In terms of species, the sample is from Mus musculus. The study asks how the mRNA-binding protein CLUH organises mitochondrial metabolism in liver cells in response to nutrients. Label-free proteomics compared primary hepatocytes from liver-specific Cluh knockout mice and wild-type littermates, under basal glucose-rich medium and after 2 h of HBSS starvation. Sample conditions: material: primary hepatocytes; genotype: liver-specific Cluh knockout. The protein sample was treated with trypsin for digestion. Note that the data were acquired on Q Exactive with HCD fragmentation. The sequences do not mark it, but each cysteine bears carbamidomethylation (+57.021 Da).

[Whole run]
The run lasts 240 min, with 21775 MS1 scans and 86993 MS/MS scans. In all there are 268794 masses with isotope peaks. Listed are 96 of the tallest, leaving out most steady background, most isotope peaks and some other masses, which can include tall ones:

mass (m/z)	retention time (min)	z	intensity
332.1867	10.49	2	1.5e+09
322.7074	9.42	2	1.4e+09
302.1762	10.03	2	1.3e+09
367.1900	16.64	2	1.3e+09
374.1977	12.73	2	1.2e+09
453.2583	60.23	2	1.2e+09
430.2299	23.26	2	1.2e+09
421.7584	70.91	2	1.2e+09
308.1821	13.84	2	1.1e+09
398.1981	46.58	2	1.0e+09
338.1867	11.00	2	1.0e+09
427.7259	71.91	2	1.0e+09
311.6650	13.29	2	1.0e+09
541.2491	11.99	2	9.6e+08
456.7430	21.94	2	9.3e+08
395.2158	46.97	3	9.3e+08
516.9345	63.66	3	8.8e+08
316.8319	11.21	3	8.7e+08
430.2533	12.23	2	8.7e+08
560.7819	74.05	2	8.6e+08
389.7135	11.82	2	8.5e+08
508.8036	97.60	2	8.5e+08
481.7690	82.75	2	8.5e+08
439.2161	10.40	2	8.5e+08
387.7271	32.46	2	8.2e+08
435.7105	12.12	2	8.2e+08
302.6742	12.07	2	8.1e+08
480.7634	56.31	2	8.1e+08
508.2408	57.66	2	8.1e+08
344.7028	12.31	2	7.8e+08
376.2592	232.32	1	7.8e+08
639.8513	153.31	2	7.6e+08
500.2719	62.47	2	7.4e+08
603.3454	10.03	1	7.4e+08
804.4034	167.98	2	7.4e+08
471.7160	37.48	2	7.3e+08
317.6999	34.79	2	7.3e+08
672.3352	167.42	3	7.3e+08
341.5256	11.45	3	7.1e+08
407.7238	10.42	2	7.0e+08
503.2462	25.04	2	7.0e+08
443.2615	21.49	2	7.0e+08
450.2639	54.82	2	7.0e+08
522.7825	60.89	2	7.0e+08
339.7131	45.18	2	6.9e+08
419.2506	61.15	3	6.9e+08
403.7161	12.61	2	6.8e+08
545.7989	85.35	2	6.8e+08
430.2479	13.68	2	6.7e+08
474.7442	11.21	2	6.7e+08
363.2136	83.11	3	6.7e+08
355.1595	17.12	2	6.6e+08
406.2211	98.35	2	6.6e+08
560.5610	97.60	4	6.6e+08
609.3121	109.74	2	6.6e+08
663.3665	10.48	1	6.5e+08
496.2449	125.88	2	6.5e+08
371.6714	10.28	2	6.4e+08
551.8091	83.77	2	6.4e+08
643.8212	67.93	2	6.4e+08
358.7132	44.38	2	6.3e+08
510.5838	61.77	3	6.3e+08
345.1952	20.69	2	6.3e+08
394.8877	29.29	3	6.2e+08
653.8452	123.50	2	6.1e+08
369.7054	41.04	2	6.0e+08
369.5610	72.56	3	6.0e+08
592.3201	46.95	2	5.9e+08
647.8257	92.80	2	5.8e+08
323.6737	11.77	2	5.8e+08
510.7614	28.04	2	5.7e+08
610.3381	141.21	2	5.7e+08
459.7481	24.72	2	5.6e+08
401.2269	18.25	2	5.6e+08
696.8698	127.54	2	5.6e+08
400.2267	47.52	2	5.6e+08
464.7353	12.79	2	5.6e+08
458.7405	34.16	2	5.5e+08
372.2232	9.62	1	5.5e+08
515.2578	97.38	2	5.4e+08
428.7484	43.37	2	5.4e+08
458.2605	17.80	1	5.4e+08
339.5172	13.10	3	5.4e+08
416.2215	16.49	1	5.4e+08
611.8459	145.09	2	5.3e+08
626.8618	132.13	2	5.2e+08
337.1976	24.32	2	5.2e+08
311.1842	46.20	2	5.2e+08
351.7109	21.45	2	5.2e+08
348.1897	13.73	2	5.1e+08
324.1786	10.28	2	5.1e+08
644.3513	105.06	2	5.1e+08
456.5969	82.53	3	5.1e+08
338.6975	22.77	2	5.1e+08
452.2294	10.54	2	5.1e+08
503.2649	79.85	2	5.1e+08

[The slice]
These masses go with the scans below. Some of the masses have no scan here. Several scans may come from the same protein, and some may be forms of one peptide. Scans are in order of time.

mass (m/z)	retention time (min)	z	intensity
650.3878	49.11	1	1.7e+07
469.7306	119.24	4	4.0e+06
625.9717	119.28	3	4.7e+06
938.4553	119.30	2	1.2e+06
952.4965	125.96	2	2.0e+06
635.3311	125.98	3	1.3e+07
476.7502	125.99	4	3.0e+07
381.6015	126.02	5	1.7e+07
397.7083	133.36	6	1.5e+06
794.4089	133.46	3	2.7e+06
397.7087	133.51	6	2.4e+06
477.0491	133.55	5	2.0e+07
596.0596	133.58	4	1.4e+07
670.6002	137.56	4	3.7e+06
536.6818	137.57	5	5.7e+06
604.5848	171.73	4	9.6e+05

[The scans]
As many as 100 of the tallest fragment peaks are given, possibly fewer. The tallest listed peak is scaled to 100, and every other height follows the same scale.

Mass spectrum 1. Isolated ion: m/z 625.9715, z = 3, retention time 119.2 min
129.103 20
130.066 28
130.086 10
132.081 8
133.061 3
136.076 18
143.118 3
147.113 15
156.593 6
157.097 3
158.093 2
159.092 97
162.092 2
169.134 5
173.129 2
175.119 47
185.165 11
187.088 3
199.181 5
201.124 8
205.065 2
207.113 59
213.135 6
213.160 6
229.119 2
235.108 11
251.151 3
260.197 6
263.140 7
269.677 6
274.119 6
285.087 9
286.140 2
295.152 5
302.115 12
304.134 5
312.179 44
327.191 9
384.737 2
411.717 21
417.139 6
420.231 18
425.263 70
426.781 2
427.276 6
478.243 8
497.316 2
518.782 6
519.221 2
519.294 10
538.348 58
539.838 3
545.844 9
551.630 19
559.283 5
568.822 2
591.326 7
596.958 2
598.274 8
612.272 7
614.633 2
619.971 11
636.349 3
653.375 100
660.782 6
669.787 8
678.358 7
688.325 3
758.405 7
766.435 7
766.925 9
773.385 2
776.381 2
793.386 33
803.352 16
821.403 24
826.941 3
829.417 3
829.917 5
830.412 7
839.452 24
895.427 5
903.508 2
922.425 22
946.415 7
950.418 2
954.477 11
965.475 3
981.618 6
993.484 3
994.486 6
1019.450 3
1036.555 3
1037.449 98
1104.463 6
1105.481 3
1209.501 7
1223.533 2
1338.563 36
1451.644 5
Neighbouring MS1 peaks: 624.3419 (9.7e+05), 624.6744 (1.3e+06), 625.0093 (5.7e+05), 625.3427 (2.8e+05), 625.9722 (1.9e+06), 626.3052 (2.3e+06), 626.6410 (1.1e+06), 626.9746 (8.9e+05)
Proposed peptides:
1) SFSRISDEDWDIIHR: 99%
Source protein: Peroxisomal multifunctional enzyme type 2 (Hsd17b4, P51660)
Ion assignments: y1+ +R at 175.119 | y2+ +H at 312.179 | y2++ at 156.593 | y3+ +I at 425.263 | y3++ at 213.135 | y4+ +I at 538.348 | y4++ at 269.677 | y5+ +D at 653.375 | y5++ at 327.191 | y6+ +W at 839.452 | y6++ at 420.231 | y7+ +D at 954.477 | y13++ at 821.403 | y14+++ +F at 596.958 | b2+ +SF at 235.108 | b4+ +SR at 478.243 | b5+ +I at 591.326 | b6+ +S at 678.358 | b7+ +D at 793.386 | b8+ +E at 922.425 | b9+ +D at 1037.449 | b10+ +W at 1223.533 | b10++ at 612.272 | b11+ +D at 1338.563 | b11++ at 669.787 | b12+ +I at 1451.644 | y1-NH3+ at 158.093 | y2-NH3+ at 295.152 | y5-NH3+ at 636.349 | y6-NH3++ at 411.717 | b3-H2O+ at 304.134 | b9-H2O+ at 1019.450 | b11-H2O++ at 660.782 | a2+ at 207.113 | p-H2O+++ at 619.971 | int IS-CO at 173.129 | int IS at 201.124 | int DI at 229.119 | int IH at 251.151 | int DW-CO at 274.119 | int DW at 302.115 | int DWD at 417.139 | immonium W at 159.092

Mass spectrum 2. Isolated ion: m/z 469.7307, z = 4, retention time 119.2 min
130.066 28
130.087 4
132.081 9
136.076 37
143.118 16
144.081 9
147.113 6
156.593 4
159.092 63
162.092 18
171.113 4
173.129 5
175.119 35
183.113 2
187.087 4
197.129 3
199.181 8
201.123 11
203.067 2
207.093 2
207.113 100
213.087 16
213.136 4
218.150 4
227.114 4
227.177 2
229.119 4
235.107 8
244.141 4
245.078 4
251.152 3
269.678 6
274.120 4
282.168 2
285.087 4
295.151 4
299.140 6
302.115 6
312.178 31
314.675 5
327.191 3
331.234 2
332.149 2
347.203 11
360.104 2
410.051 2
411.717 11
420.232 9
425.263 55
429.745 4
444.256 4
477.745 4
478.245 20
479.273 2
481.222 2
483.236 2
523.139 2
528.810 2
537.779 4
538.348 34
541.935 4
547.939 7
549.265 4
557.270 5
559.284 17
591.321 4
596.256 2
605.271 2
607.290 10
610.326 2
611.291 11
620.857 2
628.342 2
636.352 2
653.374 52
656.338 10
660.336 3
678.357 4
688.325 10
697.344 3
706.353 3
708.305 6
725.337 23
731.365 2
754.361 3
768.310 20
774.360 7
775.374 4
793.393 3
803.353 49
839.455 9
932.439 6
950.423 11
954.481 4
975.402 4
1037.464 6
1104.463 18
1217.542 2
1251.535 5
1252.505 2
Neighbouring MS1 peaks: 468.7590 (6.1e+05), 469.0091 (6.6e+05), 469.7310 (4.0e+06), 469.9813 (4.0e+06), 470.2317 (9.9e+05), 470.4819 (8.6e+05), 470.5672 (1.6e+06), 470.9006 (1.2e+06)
The same neutral mass as scan 1, at another charge and at about the same time. Recurring here: that scan's y3++, y4+, y4++, y5+, y5++, y6+, y6++ and y7+.
Proposed peptides:
1) SFSRISDEDWDIIHR: 99%
Source protein: Peroxisomal multifunctional enzyme type 2 (Hsd17b4, P51660)
Ion assignments: y1+ +R at 175.119 | y2+ +H at 312.178 | y2++ at 156.593 | y3+ +I at 425.263 | y3++ at 213.136 | y4+ +I at 538.348 | y4++ at 269.678 | y5+ +D at 653.374 | y5++ at 327.191 | y6+ +W at 839.455 | y6++ at 420.232 | y7+ +D at 954.481 | y7++ at 477.745 | y13+++ at 547.939 | b2+ +SF at 235.107 | b4+ +SR at 478.245 | b5+ +I at 591.321 | b6+ +S at 678.357 | b7+ +D at 793.393 | b9+ +ED at 1037.464 | y2-NH3+ at 295.151 | y5-NH3+ at 636.352 | y6-NH3++ at 411.717 | b7-H2O+ at 775.374 | b13-NH3++ at 774.360 | a2+ at 207.113 | int IS-CO at 173.129 | int IS-H2O at 183.113 | int II-CO at 199.181 | int IS at 201.123 | int SD at 203.067 | int II at 227.177 | int DI at 229.119 | int SR at 244.141 | int DE at 245.078 | int IH at 251.152 | int DW-CO at 274.120 | int DW at 302.115 | int DED at 360.104 | int SRIS at 444.256 | immonium W at 159.092

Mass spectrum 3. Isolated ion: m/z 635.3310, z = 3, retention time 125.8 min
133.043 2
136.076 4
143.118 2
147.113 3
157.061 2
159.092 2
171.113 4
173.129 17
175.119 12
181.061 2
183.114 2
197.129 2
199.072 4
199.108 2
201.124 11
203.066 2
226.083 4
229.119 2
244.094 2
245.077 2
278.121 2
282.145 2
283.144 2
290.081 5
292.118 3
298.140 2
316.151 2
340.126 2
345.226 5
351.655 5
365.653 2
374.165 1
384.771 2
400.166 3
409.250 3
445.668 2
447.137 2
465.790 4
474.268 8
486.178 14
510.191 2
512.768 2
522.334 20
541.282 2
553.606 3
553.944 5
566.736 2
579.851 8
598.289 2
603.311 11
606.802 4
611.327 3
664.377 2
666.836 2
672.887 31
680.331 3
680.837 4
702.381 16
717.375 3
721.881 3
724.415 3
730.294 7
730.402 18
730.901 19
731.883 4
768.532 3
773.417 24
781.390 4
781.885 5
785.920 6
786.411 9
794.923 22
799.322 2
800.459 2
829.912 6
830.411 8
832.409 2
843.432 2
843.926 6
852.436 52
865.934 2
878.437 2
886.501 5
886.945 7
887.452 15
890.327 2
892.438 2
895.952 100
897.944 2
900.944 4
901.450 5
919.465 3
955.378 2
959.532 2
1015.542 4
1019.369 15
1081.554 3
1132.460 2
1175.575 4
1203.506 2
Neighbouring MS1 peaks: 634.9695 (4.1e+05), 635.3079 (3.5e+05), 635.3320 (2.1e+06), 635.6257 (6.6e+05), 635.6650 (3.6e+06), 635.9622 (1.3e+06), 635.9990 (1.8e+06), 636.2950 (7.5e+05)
Proposed peptides:
1) ISDEDWDIIHRVHLR: 99%
Source protein: Peroxisomal multifunctional enzyme type 2 (Hsd17b4, P51660)
Ion assignments: y1+ +R at 175.119 | y6++ at 409.250 | y7++ +I at 465.790 | y8++ +I at 522.334 | y9++ +D at 579.851 | y10++ +W at 672.887 | y11++ +D at 730.402 | y12++ +E at 794.923 | y13++ +D at 852.436 | y14++ +S at 895.952 | b2+ +IS at 201.124 | b3+ +D at 316.151 | y6-NH3+ at 800.459 | y10-NH3++ at 664.377 | y11-NH3++ at 721.881 | y12-H2O++ at 785.920 | y12-NH3++ at 786.411 | y13-H2O++ at 843.432 | y13-NH3++ at 843.926 | y14-H2O++ at 886.945 | b2-H2O+ at 183.114 | b3-H2O+ at 298.140 | a2+ at 173.129 | int SD at 203.066 | int DI at 229.119 | int DE at 245.077 | int SDED at 447.137 | immonium W at 159.092 | y11++ isotope at 730.901 | y14-H2O++ isotope at 887.452
Likely co-fragmented peptide: ENPTTFMGHYLHEVAR (3+), giving b2+ at 244.094 | y3+ at 345.226 | y4+ at 474.268 | y5+ at 611.327 | y6+ at 724.415 | y9+ at 1081.554

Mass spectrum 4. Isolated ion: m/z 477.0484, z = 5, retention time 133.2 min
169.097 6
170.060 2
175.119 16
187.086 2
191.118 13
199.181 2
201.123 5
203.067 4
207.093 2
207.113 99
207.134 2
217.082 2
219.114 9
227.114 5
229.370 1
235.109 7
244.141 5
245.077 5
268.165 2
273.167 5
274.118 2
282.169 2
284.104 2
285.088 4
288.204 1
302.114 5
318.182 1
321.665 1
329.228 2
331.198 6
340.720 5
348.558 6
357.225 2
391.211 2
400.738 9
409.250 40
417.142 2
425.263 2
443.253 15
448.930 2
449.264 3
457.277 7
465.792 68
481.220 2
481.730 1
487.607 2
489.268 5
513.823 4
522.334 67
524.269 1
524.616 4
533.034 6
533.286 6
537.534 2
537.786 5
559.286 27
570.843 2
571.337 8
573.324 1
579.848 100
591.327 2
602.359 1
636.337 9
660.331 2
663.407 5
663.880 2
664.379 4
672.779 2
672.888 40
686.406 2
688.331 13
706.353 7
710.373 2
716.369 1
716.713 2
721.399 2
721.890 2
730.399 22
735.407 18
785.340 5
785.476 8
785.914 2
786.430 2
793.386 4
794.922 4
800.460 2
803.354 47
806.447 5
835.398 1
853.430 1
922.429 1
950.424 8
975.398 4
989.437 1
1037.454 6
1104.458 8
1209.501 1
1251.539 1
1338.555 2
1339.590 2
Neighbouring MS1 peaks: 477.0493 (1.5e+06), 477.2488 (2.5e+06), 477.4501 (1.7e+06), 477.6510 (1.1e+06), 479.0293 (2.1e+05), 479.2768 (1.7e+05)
Relative to scan 3, this peptide measures about 477.23 Da heavier. Shared peaks include scan 3's y1+, y6++, y7++, y8++, y9++, y10++, y11++ and y12++. Shifted by that mass: scan 3's b3+ to 793.386 (b7+ here).
Proposed peptides:
1) SFSRISDEDWDIIHRVHLR: 98%
Source protein: Peroxisomal multifunctional enzyme type 2 (Hsd17b4, P51660)
Ion assignments: y1+ +R at 175.119 | y2+ +L at 288.204 | y3+ +H at 425.263 | y5++ +RV at 340.720 | y6++ +H at 409.250 | y6+++ at 273.167 | y7++ +I at 465.792 | y8++ +I at 522.334 | y8+++ at 348.558 | y9++ +D at 579.848 | y10++ +W at 672.888 | y10+++ at 448.930 | y11++ +D at 730.399 | y12++ +E at 794.922 | b2+ +SF at 235.109 | b5+ +SRI at 591.327 | b7+ +SD at 793.386 | b8+ +E at 922.429 | b9+ +D at 1037.454 | b11+ +WD at 1338.555 | y5-NH3+ at 663.407 | y6-NH3+ at 800.460 | y6-NH3++ at 400.738 | y7-NH3++ at 457.277 | y8-NH3++ at 513.823 | y9-H2O++ at 570.843 | y9-NH3++ at 571.337 | y10-H2O++ at 663.880 | y10-NH3++ at 664.379 | y11-H2O++ at 721.399 | y11-NH3++ at 721.890 | y12-H2O++ at 785.914 | a2+ at 207.113 | int IS at 201.123 | int SD at 203.067 | int DE-CO at 217.082 | int SR at 244.141 | int DE at 245.077 | int DW-CO at 274.118 | int DW at 302.114 | int SRI at 357.225 | int FSR at 391.211 | int DWD at 417.142

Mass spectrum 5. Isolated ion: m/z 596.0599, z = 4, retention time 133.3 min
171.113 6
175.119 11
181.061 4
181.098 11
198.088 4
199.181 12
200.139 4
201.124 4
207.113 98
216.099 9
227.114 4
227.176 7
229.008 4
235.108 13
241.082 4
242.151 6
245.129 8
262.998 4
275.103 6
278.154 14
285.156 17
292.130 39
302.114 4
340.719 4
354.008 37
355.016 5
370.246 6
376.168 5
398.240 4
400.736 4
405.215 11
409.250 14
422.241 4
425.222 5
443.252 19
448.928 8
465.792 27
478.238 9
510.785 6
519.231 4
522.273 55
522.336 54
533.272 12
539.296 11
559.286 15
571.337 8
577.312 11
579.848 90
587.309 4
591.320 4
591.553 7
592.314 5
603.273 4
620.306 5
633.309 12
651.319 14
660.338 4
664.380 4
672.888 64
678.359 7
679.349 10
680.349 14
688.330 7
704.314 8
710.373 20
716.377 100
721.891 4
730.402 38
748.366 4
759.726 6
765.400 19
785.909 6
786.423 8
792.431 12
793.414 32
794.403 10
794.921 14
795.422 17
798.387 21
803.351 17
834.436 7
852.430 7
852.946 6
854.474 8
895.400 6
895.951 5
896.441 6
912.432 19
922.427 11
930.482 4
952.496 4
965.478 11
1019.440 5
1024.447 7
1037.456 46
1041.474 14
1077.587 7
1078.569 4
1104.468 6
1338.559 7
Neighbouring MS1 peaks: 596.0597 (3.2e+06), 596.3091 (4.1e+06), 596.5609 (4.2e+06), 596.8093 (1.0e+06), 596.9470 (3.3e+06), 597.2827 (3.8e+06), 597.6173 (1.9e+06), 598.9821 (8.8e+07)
Same neutral mass as scan 4, in a different charge state and at about the same time. Recurring here: that scan's y6++, y7++, y8++, y9++, y10++, y10+++, y11++ and y12++.
Proposed peptides:
1) SFSRISDEDWDIIHRVHLR: 99%
Source protein: Peroxisomal multifunctional enzyme type 2 (Hsd17b4, P51660)
Ion assignments: y1+ +R at 175.119 | y5++ at 340.719 | y6++ +H at 409.250 | y7++ +I at 465.792 | y8++ +I at 522.336 | y9++ +D at 579.848 | y10++ +W at 672.888 | y10+++ at 448.928 | y11++ +D at 730.402 | y12++ +E at 794.921 | y13++ +D at 852.430 | y14++ +S at 895.951 | y15++ +I at 952.496 | y17+++ +SR at 716.377 | y18+++ +F at 765.400 | b2+ +SF at 235.108 | b4+ +SR at 478.238 | b5+ +I at 591.320 | b6+ +S at 678.359 | b8+ +DE at 922.427 | b9+ +D at 1037.456 | b9++ at 519.231 | b11+ +WD at 1338.559 | y6-NH3++ at 400.736 | y9-NH3++ at 571.337 | y10-NH3++ at 664.380 | y11-NH3++ at 721.891 | b9-H2O+ at 1019.440 | a2+ at 207.113 | p-H2O++++ at 591.553 | int II-CO at 199.181 | int IS at 201.124 | int II at 227.176 | int DW at 302.114 | y12++ isotope at 795.422
Likely co-fragmented peptide: YQLQSQENFEPFMK (3+), giving y2+ at 278.154 | b2+ at 292.130 | b3+ at 405.215 | y3+ at 425.222 | y4+ at 522.273 | b4+ at 533.272 | b5+ at 620.306 | y5+ at 651.319 | b6+ at 748.366 | y6+ at 798.387 | y7+ at 912.432 | y8+ at 1041.474

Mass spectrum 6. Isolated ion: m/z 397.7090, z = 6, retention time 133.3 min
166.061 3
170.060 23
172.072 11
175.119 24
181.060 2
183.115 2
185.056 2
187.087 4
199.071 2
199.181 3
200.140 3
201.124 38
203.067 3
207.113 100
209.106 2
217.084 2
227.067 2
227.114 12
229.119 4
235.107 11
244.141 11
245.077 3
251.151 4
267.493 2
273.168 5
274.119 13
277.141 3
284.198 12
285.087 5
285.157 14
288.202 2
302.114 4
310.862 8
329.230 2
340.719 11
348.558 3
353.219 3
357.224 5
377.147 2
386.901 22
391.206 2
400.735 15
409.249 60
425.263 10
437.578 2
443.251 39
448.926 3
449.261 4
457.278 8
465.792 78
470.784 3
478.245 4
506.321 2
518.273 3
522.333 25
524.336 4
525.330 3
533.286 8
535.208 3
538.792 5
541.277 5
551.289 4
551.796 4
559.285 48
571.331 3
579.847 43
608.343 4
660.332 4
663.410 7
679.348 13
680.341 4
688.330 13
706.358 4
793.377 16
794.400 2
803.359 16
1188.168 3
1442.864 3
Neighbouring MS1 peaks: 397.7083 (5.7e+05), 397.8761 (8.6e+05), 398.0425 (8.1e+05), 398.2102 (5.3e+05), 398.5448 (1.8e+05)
The same neutral mass as scan 5, at another charge and at about the same time. Recurring here: scan 5's b4+, y1+, y5++, y6++, y7++, y8++, y9++ and y10+++.
Proposed peptides:
1) SFSRISDEDWDIIHRVHLR: 99%
Source protein: Peroxisomal multifunctional enzyme type 2 (Hsd17b4, P51660)
Ion assignments: y1+ +R at 175.119 | y2+ +L at 288.202 | y3+ +H at 425.263 | y4+ +V at 524.336 | y5++ +R at 340.719 | y6++ +H at 409.249 | y6+++ at 273.168 | y7++ +I at 465.792 | y7+++ at 310.862 | y8++ +I at 522.333 | y8+++ at 348.558 | y9++ +D at 579.847 | y9+++ at 386.901 | y10+++ +W at 448.926 | b2+ +SF at 235.107 | b4+ +SR at 478.245 | b7+ +ISD at 793.377 | y4-H2O+ at 506.321 | y5-NH3+ at 663.410 | y6-NH3++ at 400.735 | y7-NH3++ at 457.278 | y9-NH3++ at 571.331 | a2+ at 207.113 | int IS-H2O at 183.115 | int SD-H2O at 185.056 | int IS at 201.124 | int SD at 203.067 | int DE-CO at 217.084 | int DE-H2O at 227.067 | int DI at 229.119 | int SR at 244.141 | int DE at 245.077 | int IH at 251.151 | int DW-CO at 274.119 | int DW at 302.114 | int SRI at 357.224 | int FSR at 391.206 | y10+++ isotope at 449.261

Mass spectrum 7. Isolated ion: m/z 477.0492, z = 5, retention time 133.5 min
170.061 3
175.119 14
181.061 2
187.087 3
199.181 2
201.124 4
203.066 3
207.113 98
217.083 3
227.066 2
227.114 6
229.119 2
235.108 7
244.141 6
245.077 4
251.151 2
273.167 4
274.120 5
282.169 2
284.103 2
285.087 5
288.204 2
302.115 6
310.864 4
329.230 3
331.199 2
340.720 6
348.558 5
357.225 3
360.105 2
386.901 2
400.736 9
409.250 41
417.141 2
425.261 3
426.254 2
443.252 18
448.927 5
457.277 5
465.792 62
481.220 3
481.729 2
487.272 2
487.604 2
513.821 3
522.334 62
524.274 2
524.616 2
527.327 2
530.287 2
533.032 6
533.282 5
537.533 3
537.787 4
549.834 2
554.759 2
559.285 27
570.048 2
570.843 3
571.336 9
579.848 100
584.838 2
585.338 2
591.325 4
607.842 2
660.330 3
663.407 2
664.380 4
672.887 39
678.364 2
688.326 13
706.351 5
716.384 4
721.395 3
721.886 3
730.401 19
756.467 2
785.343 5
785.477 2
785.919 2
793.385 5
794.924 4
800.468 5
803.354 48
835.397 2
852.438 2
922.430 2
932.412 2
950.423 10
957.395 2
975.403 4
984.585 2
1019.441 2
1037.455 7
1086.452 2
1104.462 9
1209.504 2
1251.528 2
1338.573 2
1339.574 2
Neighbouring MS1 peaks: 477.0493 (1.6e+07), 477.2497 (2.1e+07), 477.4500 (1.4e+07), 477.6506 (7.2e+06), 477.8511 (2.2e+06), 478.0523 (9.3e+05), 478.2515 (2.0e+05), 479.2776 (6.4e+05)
The same neutral mass as scan 6, in a different charge state and at about the same time. The peaks in common include that scan's y6+++, y7++, y7+++, y8++, y8+++, y9++, y9+++ and y10+++.
Proposed peptides:
1) SFSRISDEDWDIIHRVHLR: 99%
Source protein: Peroxisomal multifunctional enzyme type 2 (Hsd17b4, P51660)
Ion assignments: y1+ +R at 175.119 | y2+ +L at 288.204 | y3+ +H at 425.261 | y5++ +RV at 340.720 | y6++ +H at 409.250 | y6+++ at 273.167 | y7++ +I at 465.792 | y7+++ at 310.864 | y8++ +I at 522.334 | y8+++ at 348.558 | y9++ +D at 579.848 | y9+++ at 386.901 | y10++ +W at 672.887 | y10+++ at 448.927 | y11++ +D at 730.401 | y11+++ at 487.272 | y12++ +E at 794.924 | y12+++ at 530.287 | y13++ +D at 852.438 | b2+ +SF at 235.108 | b5+ +SRI at 591.325 | b6+ +S at 678.364 | b7+ +D at 793.385 | b8+ +E at 922.430 | b9+ +D at 1037.455 | b11+ +WD at 1338.573 | y5-NH3+ at 663.407 | y6-NH3+ at 800.468 | y6-NH3++ at 400.736 | y7-NH3++ at 457.277 | y8-NH3++ at 513.821 | y9-H2O++ at 570.843 | y9-NH3++ at 571.336 | y10-NH3++ at 664.380 | y11-H2O++ at 721.395 | y11-NH3++ at 721.886 | y12-H2O++ at 785.919 | b9-H2O+ at 1019.441 | a2+ at 207.113 | int IS at 201.124 | int SD at 203.066 | int DE-CO at 217.083 | int DE-H2O at 227.066 | int DI at 229.119 | int SR at 244.141 | int DE at 245.077 | int IH at 251.151 | int DW-CO at 274.120 | int DW at 302.115 | int SRI at 357.225 | int DED at 360.105 | int DWD at 417.141 | y11+++ isotope at 487.604 | b11+ isotope at 1339.574

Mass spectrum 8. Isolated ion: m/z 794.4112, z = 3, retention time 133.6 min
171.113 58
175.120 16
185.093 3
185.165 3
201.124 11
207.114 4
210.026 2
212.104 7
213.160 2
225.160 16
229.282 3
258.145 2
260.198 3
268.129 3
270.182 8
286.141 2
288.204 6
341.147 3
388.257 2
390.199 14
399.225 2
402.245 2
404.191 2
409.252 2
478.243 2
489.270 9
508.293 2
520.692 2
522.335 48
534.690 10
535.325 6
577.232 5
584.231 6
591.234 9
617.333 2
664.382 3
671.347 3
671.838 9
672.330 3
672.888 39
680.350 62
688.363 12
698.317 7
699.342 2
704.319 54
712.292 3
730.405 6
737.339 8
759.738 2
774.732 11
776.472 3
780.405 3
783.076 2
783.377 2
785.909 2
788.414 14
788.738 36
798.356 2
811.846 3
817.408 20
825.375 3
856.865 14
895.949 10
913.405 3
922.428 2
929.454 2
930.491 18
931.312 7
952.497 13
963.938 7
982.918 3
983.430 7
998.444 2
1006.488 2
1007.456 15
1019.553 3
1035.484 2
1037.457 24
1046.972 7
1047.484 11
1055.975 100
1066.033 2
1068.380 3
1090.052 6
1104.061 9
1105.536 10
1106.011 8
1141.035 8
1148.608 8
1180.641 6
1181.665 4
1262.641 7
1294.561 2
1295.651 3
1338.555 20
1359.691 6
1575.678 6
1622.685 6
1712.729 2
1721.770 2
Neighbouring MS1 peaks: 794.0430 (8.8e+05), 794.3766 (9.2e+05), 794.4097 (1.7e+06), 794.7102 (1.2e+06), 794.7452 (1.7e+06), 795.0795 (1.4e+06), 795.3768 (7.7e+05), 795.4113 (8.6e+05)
Same neutral mass as scan 5, at another charge and at about the same time. Recurring here: scan 5's b11+, y1+, y6++, y8++, y10++, y11++, y14++ and y15++.
Proposed peptides:
1) SFSRISDEDWDIIHRVHLR: 99%
Source protein: Peroxisomal multifunctional enzyme type 2 (Hsd17b4, P51660)
Ion assignments: y1+ +R at 175.120 | y2+ +L at 288.204 | y6++ at 409.252 | y8++ +II at 522.335 | y10++ +WD at 672.888 | y11++ +D at 730.405 | y14++ +SDE at 895.949 | y15++ +I at 952.497 | b4+ at 478.243 | b8+ at 922.428 | b9+ +D at 1037.457 | b11+ +WD at 1338.555 | b15++ at 929.454 | b18++ +VHL at 1104.061 | y10-NH3++ at 664.382 | y12-H2O++ at 785.909 | a2+ at 207.114 | p-H2O+++ at 788.414 | p-NH3+++ at 788.738
Likely co-fragmented peptide: DIPNENELQFQIK (2+), giving y2+ at 260.198 | y3+ at 388.257 | y4+ at 535.325 | y6+ at 776.472 | y8+ at 1019.553 | y10+ at 1262.641 | y11+ at 1359.691

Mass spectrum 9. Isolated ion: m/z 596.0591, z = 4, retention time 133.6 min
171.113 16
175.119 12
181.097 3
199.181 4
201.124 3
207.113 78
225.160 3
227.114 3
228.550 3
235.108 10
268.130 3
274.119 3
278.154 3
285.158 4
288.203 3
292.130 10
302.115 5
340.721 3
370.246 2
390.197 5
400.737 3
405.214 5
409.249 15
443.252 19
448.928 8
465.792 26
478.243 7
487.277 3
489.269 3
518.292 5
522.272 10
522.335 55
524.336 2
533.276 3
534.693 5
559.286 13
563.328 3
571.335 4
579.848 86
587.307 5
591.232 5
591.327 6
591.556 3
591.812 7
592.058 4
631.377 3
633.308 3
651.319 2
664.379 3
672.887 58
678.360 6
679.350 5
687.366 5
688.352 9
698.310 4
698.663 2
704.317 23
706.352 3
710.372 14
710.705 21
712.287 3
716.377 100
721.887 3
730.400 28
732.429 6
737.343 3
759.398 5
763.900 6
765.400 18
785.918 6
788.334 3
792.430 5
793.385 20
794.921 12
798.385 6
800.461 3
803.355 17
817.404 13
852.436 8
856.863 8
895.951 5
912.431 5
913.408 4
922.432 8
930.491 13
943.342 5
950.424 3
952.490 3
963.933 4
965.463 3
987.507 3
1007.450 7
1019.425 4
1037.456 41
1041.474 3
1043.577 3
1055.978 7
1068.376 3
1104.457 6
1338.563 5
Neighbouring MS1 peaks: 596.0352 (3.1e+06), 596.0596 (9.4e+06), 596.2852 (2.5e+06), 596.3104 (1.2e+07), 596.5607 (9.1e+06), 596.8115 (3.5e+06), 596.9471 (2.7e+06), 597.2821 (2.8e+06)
Same neutral mass as scan 4, at another charge and at about the same time. Shared peaks include that scan's y6++, y7++, y8++, y9++, y10++, y10+++, y11++ and y12++.
Proposed peptides:
1) SFSRISDEDWDIIHRVHLR: 99%
Source protein: Peroxisomal multifunctional enzyme type 2 (Hsd17b4, P51660)
Ion assignments: y1+ +R at 175.119 | y2+ +L at 288.203 | y4+ +VH at 524.336 | y5++ +R at 340.721 | y6++ +H at 409.249 | y7++ +I at 465.792 | y8++ +I at 522.335 | y9++ +D at 579.848 | y10++ +W at 672.887 | y10+++ at 448.928 | y11++ +D at 730.400 | y12++ +E at 794.921 | y13++ +D at 852.436 | y14++ +S at 895.951 | y15++ +I at 952.490 | y16+++ +R at 687.366 | y17+++ +S at 716.377 | y18+++ +F at 765.400 | b2+ +SF at 235.108 | b4+ +SR at 478.243 | b5+ +I at 591.327 | b6+ +S at 678.360 | b7+ +D at 793.385 | b8+ +E at 922.432 | b9+ +D at 1037.456 | b11+ +WD at 1338.563 | y6-NH3+ at 800.461 | y6-NH3++ at 400.737 | y9-NH3++ at 571.335 | y10-NH3++ at 664.379 | y11-NH3++ at 721.887 | y12-H2O++ at 785.918 | a2+ at 207.113 | a5+ at 563.328 | p-H2O++++ at 591.556 | int IS at 201.124 | int DW-CO at 274.119 | int DW at 302.115 | p-H2O++++ isotope at 591.812 | p-H2O++++ 2nd isotope at 592.058
Likely co-fragmented peptide: YQLQSQENFEPFMK (3+), giving y2+ at 278.154 | b2+ at 292.130 | b3+ at 405.214 | y4+ at 522.272 | b4+ at 533.276 | y5+ at 651.319 | y6+ at 798.385 | y7+ at 912.431 | y8+ at 1041.474

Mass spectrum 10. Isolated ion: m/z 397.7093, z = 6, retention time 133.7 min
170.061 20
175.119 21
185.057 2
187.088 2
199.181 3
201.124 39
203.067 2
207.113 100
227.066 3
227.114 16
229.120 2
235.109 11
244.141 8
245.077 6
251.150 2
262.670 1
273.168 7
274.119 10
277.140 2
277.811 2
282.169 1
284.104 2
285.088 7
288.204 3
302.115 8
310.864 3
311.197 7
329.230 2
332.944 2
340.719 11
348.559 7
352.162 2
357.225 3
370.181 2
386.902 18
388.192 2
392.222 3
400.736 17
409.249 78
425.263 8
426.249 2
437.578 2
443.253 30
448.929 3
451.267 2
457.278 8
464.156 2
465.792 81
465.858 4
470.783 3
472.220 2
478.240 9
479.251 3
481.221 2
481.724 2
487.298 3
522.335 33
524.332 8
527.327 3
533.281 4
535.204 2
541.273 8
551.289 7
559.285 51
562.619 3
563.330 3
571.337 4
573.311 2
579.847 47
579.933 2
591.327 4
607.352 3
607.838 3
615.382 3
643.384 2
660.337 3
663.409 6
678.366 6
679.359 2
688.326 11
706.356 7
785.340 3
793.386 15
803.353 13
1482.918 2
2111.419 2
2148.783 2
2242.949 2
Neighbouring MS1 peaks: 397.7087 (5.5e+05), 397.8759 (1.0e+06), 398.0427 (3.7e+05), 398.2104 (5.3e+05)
Same neutral mass as scan 8, at another charge and at about the same time. Shared peaks include that scan's b4+, y1+, y2+, y6++ and y8++.
Proposed peptides:
1) SFSRISDEDWDIIHRVHLR: 99%
Source protein: Peroxisomal multifunctional enzyme type 2 (Hsd17b4, P51660)
Ion assignments: y1+ +R at 175.119 | y2+ +L at 288.204 | y3+ +H at 425.263 | y4+ +V at 524.332 | y4++ at 262.670 | y5++ +R at 340.719 | y6++ +H at 409.249 | y6+++ at 273.168 | y7++ +I at 465.792 | y7+++ at 310.864 | y8++ +I at 522.335 | y8+++ at 348.559 | y9++ +D at 579.847 | y9+++ at 386.902 | y10+++ +W at 448.929 | b2+ +SF at 235.109 | b4+ +SR at 478.240 | b5+ +I at 591.327 | b6+ +S at 678.366 | b7+ +D at 793.386 | y5-NH3+ at 663.409 | y6-NH3++ at 400.736 | y7-NH3++ at 457.278 | y9-NH3++ at 571.337 | b5-H2O+ at 573.311 | b7-H2O++ at 388.192 | a2+ at 207.113 | a5+ at 563.330 | int SD-H2O at 185.057 | int IS at 201.124 | int SD at 203.067 | int DE-H2O at 227.066 | int DI at 229.120 | int SR at 244.141 | int DE at 245.077 | int IH at 251.150 | int DW-CO at 274.119 | int DW at 302.115 | int SRI at 357.225

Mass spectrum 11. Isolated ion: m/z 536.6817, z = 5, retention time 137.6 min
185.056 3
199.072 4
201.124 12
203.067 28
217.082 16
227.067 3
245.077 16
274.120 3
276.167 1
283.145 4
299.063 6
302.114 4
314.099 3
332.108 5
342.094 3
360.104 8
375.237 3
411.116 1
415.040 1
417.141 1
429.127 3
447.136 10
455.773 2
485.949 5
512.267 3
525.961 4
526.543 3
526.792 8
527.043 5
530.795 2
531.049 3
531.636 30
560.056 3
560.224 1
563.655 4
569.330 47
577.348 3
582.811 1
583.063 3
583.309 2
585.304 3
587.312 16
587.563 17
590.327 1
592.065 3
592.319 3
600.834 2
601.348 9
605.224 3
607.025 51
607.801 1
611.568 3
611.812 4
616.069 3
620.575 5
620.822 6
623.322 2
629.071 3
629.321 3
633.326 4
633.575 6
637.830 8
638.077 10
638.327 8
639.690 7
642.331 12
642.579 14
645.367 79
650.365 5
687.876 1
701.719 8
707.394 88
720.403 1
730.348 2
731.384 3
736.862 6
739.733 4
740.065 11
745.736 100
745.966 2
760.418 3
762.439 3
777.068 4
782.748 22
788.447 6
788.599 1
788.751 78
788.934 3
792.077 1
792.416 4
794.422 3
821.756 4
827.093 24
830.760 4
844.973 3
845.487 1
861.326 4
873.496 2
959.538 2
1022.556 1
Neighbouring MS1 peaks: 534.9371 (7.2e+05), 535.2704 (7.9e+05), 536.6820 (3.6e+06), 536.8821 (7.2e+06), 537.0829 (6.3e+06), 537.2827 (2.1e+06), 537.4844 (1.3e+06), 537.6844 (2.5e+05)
Proposed peptides:
1) ISDEDWDIIHRVHLRGSFQVTR: 99%
Source protein: Peroxisomal multifunctional enzyme type 2 (Hsd17b4, P51660)
Ion assignments: y2+ +TR at 276.167 | y3+ +V at 375.237 | y5+ +FQ at 650.365 | y7+ +GS at 794.422 | y10++ +HLR at 600.834 | y12+++ +RV at 485.949 | y13+++ +H at 531.636 | y14+++ +I at 569.330 | y15+++ +I at 607.025 | y16+++ +D at 645.367 | y17+++ +W at 707.394 | y18+++ +D at 745.736 | y19+++ +E at 788.751 | y20+++ +D at 827.093 | b2+ +IS at 201.124 | b5+ +DED at 560.224 | b7+ +WD at 861.326 | y10-NH3++ at 592.319 | y14-NH3++ at 844.973 | int SD-H2O at 185.056 | int SD at 203.067 | int DE-CO at 217.082 | int DE-H2O at 227.067 | int DE at 245.077 | int DW-CO at 274.120 | int DW at 302.114 | int SDE-H2O at 314.099 | int SDE at 332.108 | int DED-H2O at 342.094 | int DED at 360.104 | int DWD at 417.141 | int SDED at 447.136

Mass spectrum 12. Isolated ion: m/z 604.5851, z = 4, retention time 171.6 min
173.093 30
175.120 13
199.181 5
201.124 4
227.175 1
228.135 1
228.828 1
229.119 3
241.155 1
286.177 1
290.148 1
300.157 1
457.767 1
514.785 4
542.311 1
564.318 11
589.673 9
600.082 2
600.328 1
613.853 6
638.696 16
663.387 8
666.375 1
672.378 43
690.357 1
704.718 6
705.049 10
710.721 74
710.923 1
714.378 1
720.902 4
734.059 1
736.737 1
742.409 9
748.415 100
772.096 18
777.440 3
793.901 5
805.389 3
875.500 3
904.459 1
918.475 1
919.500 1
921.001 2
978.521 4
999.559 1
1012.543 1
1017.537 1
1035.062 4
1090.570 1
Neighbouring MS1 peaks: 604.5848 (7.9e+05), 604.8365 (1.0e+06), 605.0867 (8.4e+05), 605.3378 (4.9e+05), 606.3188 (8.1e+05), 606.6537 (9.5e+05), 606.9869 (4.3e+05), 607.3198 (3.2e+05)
Proposed peptides:
1) TALDTFGRIDVVVNNAGILRDR: 99%
Source protein: Peroxisomal multifunctional enzyme type 2 (Hsd17b4, P51660)
Ion assignments: y1+ +R at 175.120 | y2+ +D at 290.148 | y8++ at 457.767 | y9++ +N at 514.785 | y10++ +V at 564.318 | y11++ +V at 613.853 | y12++ +V at 663.387 | y13++ +D at 720.902 | y14++ +I at 777.440 | y16+++ +GR at 589.673 | y17+++ +F at 638.696 | y18+++ +T at 672.378 | y19+++ +D at 710.721 | y20+++ +L at 748.415 | y21+++ +A at 772.096 | b2+ +TA at 173.093 | b3+ +L at 286.177 | y4-NH3+ at 542.311 | y16-NH3++ at 875.500 | y18-NH3++ at 999.559 | p-H2O++++ at 600.082 | p-NH3++++ at 600.328 | int IL-CO at 199.181 | int LD-CO at 201.124 | int IL at 227.175 | int LD at 229.119 | int ALD at 300.157

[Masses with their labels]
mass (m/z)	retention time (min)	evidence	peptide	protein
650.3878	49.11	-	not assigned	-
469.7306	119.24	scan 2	SFSRISDEDWDIIHR	Hsd17b4
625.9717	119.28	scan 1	SFSRISDEDWDIIHR	Hsd17b4
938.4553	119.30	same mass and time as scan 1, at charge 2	SFSRISDEDWDIIHR	Hsd17b4
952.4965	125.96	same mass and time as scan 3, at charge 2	ISDEDWDIIHRVHLR	Hsd17b4
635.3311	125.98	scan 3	ISDEDWDIIHRVHLR	Hsd17b4
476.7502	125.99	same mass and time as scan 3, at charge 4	ISDEDWDIIHRVHLR	Hsd17b4
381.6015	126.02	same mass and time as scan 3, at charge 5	ISDEDWDIIHRVHLR	Hsd17b4
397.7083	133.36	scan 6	SFSRISDEDWDIIHRVHLR	Hsd17b4
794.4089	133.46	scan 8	SFSRISDEDWDIIHRVHLR	Hsd17b4
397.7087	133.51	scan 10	SFSRISDEDWDIIHRVHLR	Hsd17b4
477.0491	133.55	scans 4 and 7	SFSRISDEDWDIIHRVHLR	Hsd17b4
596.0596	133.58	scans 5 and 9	SFSRISDEDWDIIHRVHLR	Hsd17b4
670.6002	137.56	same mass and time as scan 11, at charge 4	ISDEDWDIIHRVHLRGSFQVTR	Hsd17b4
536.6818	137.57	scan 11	ISDEDWDIIHRVHLRGSFQVTR	Hsd17b4
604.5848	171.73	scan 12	TALDTFGRIDVVVNNAGILRDR	Hsd17b4

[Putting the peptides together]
- Scans 1, 2, 3, 4, 5, 6, 7, 8, 9, 10, 11 and 12: 5 peptides of Peroxisomal multifunctional enzyme type 2 (Hsd17b4, P51660). These scans cover residues 85-132 of its 735 residues.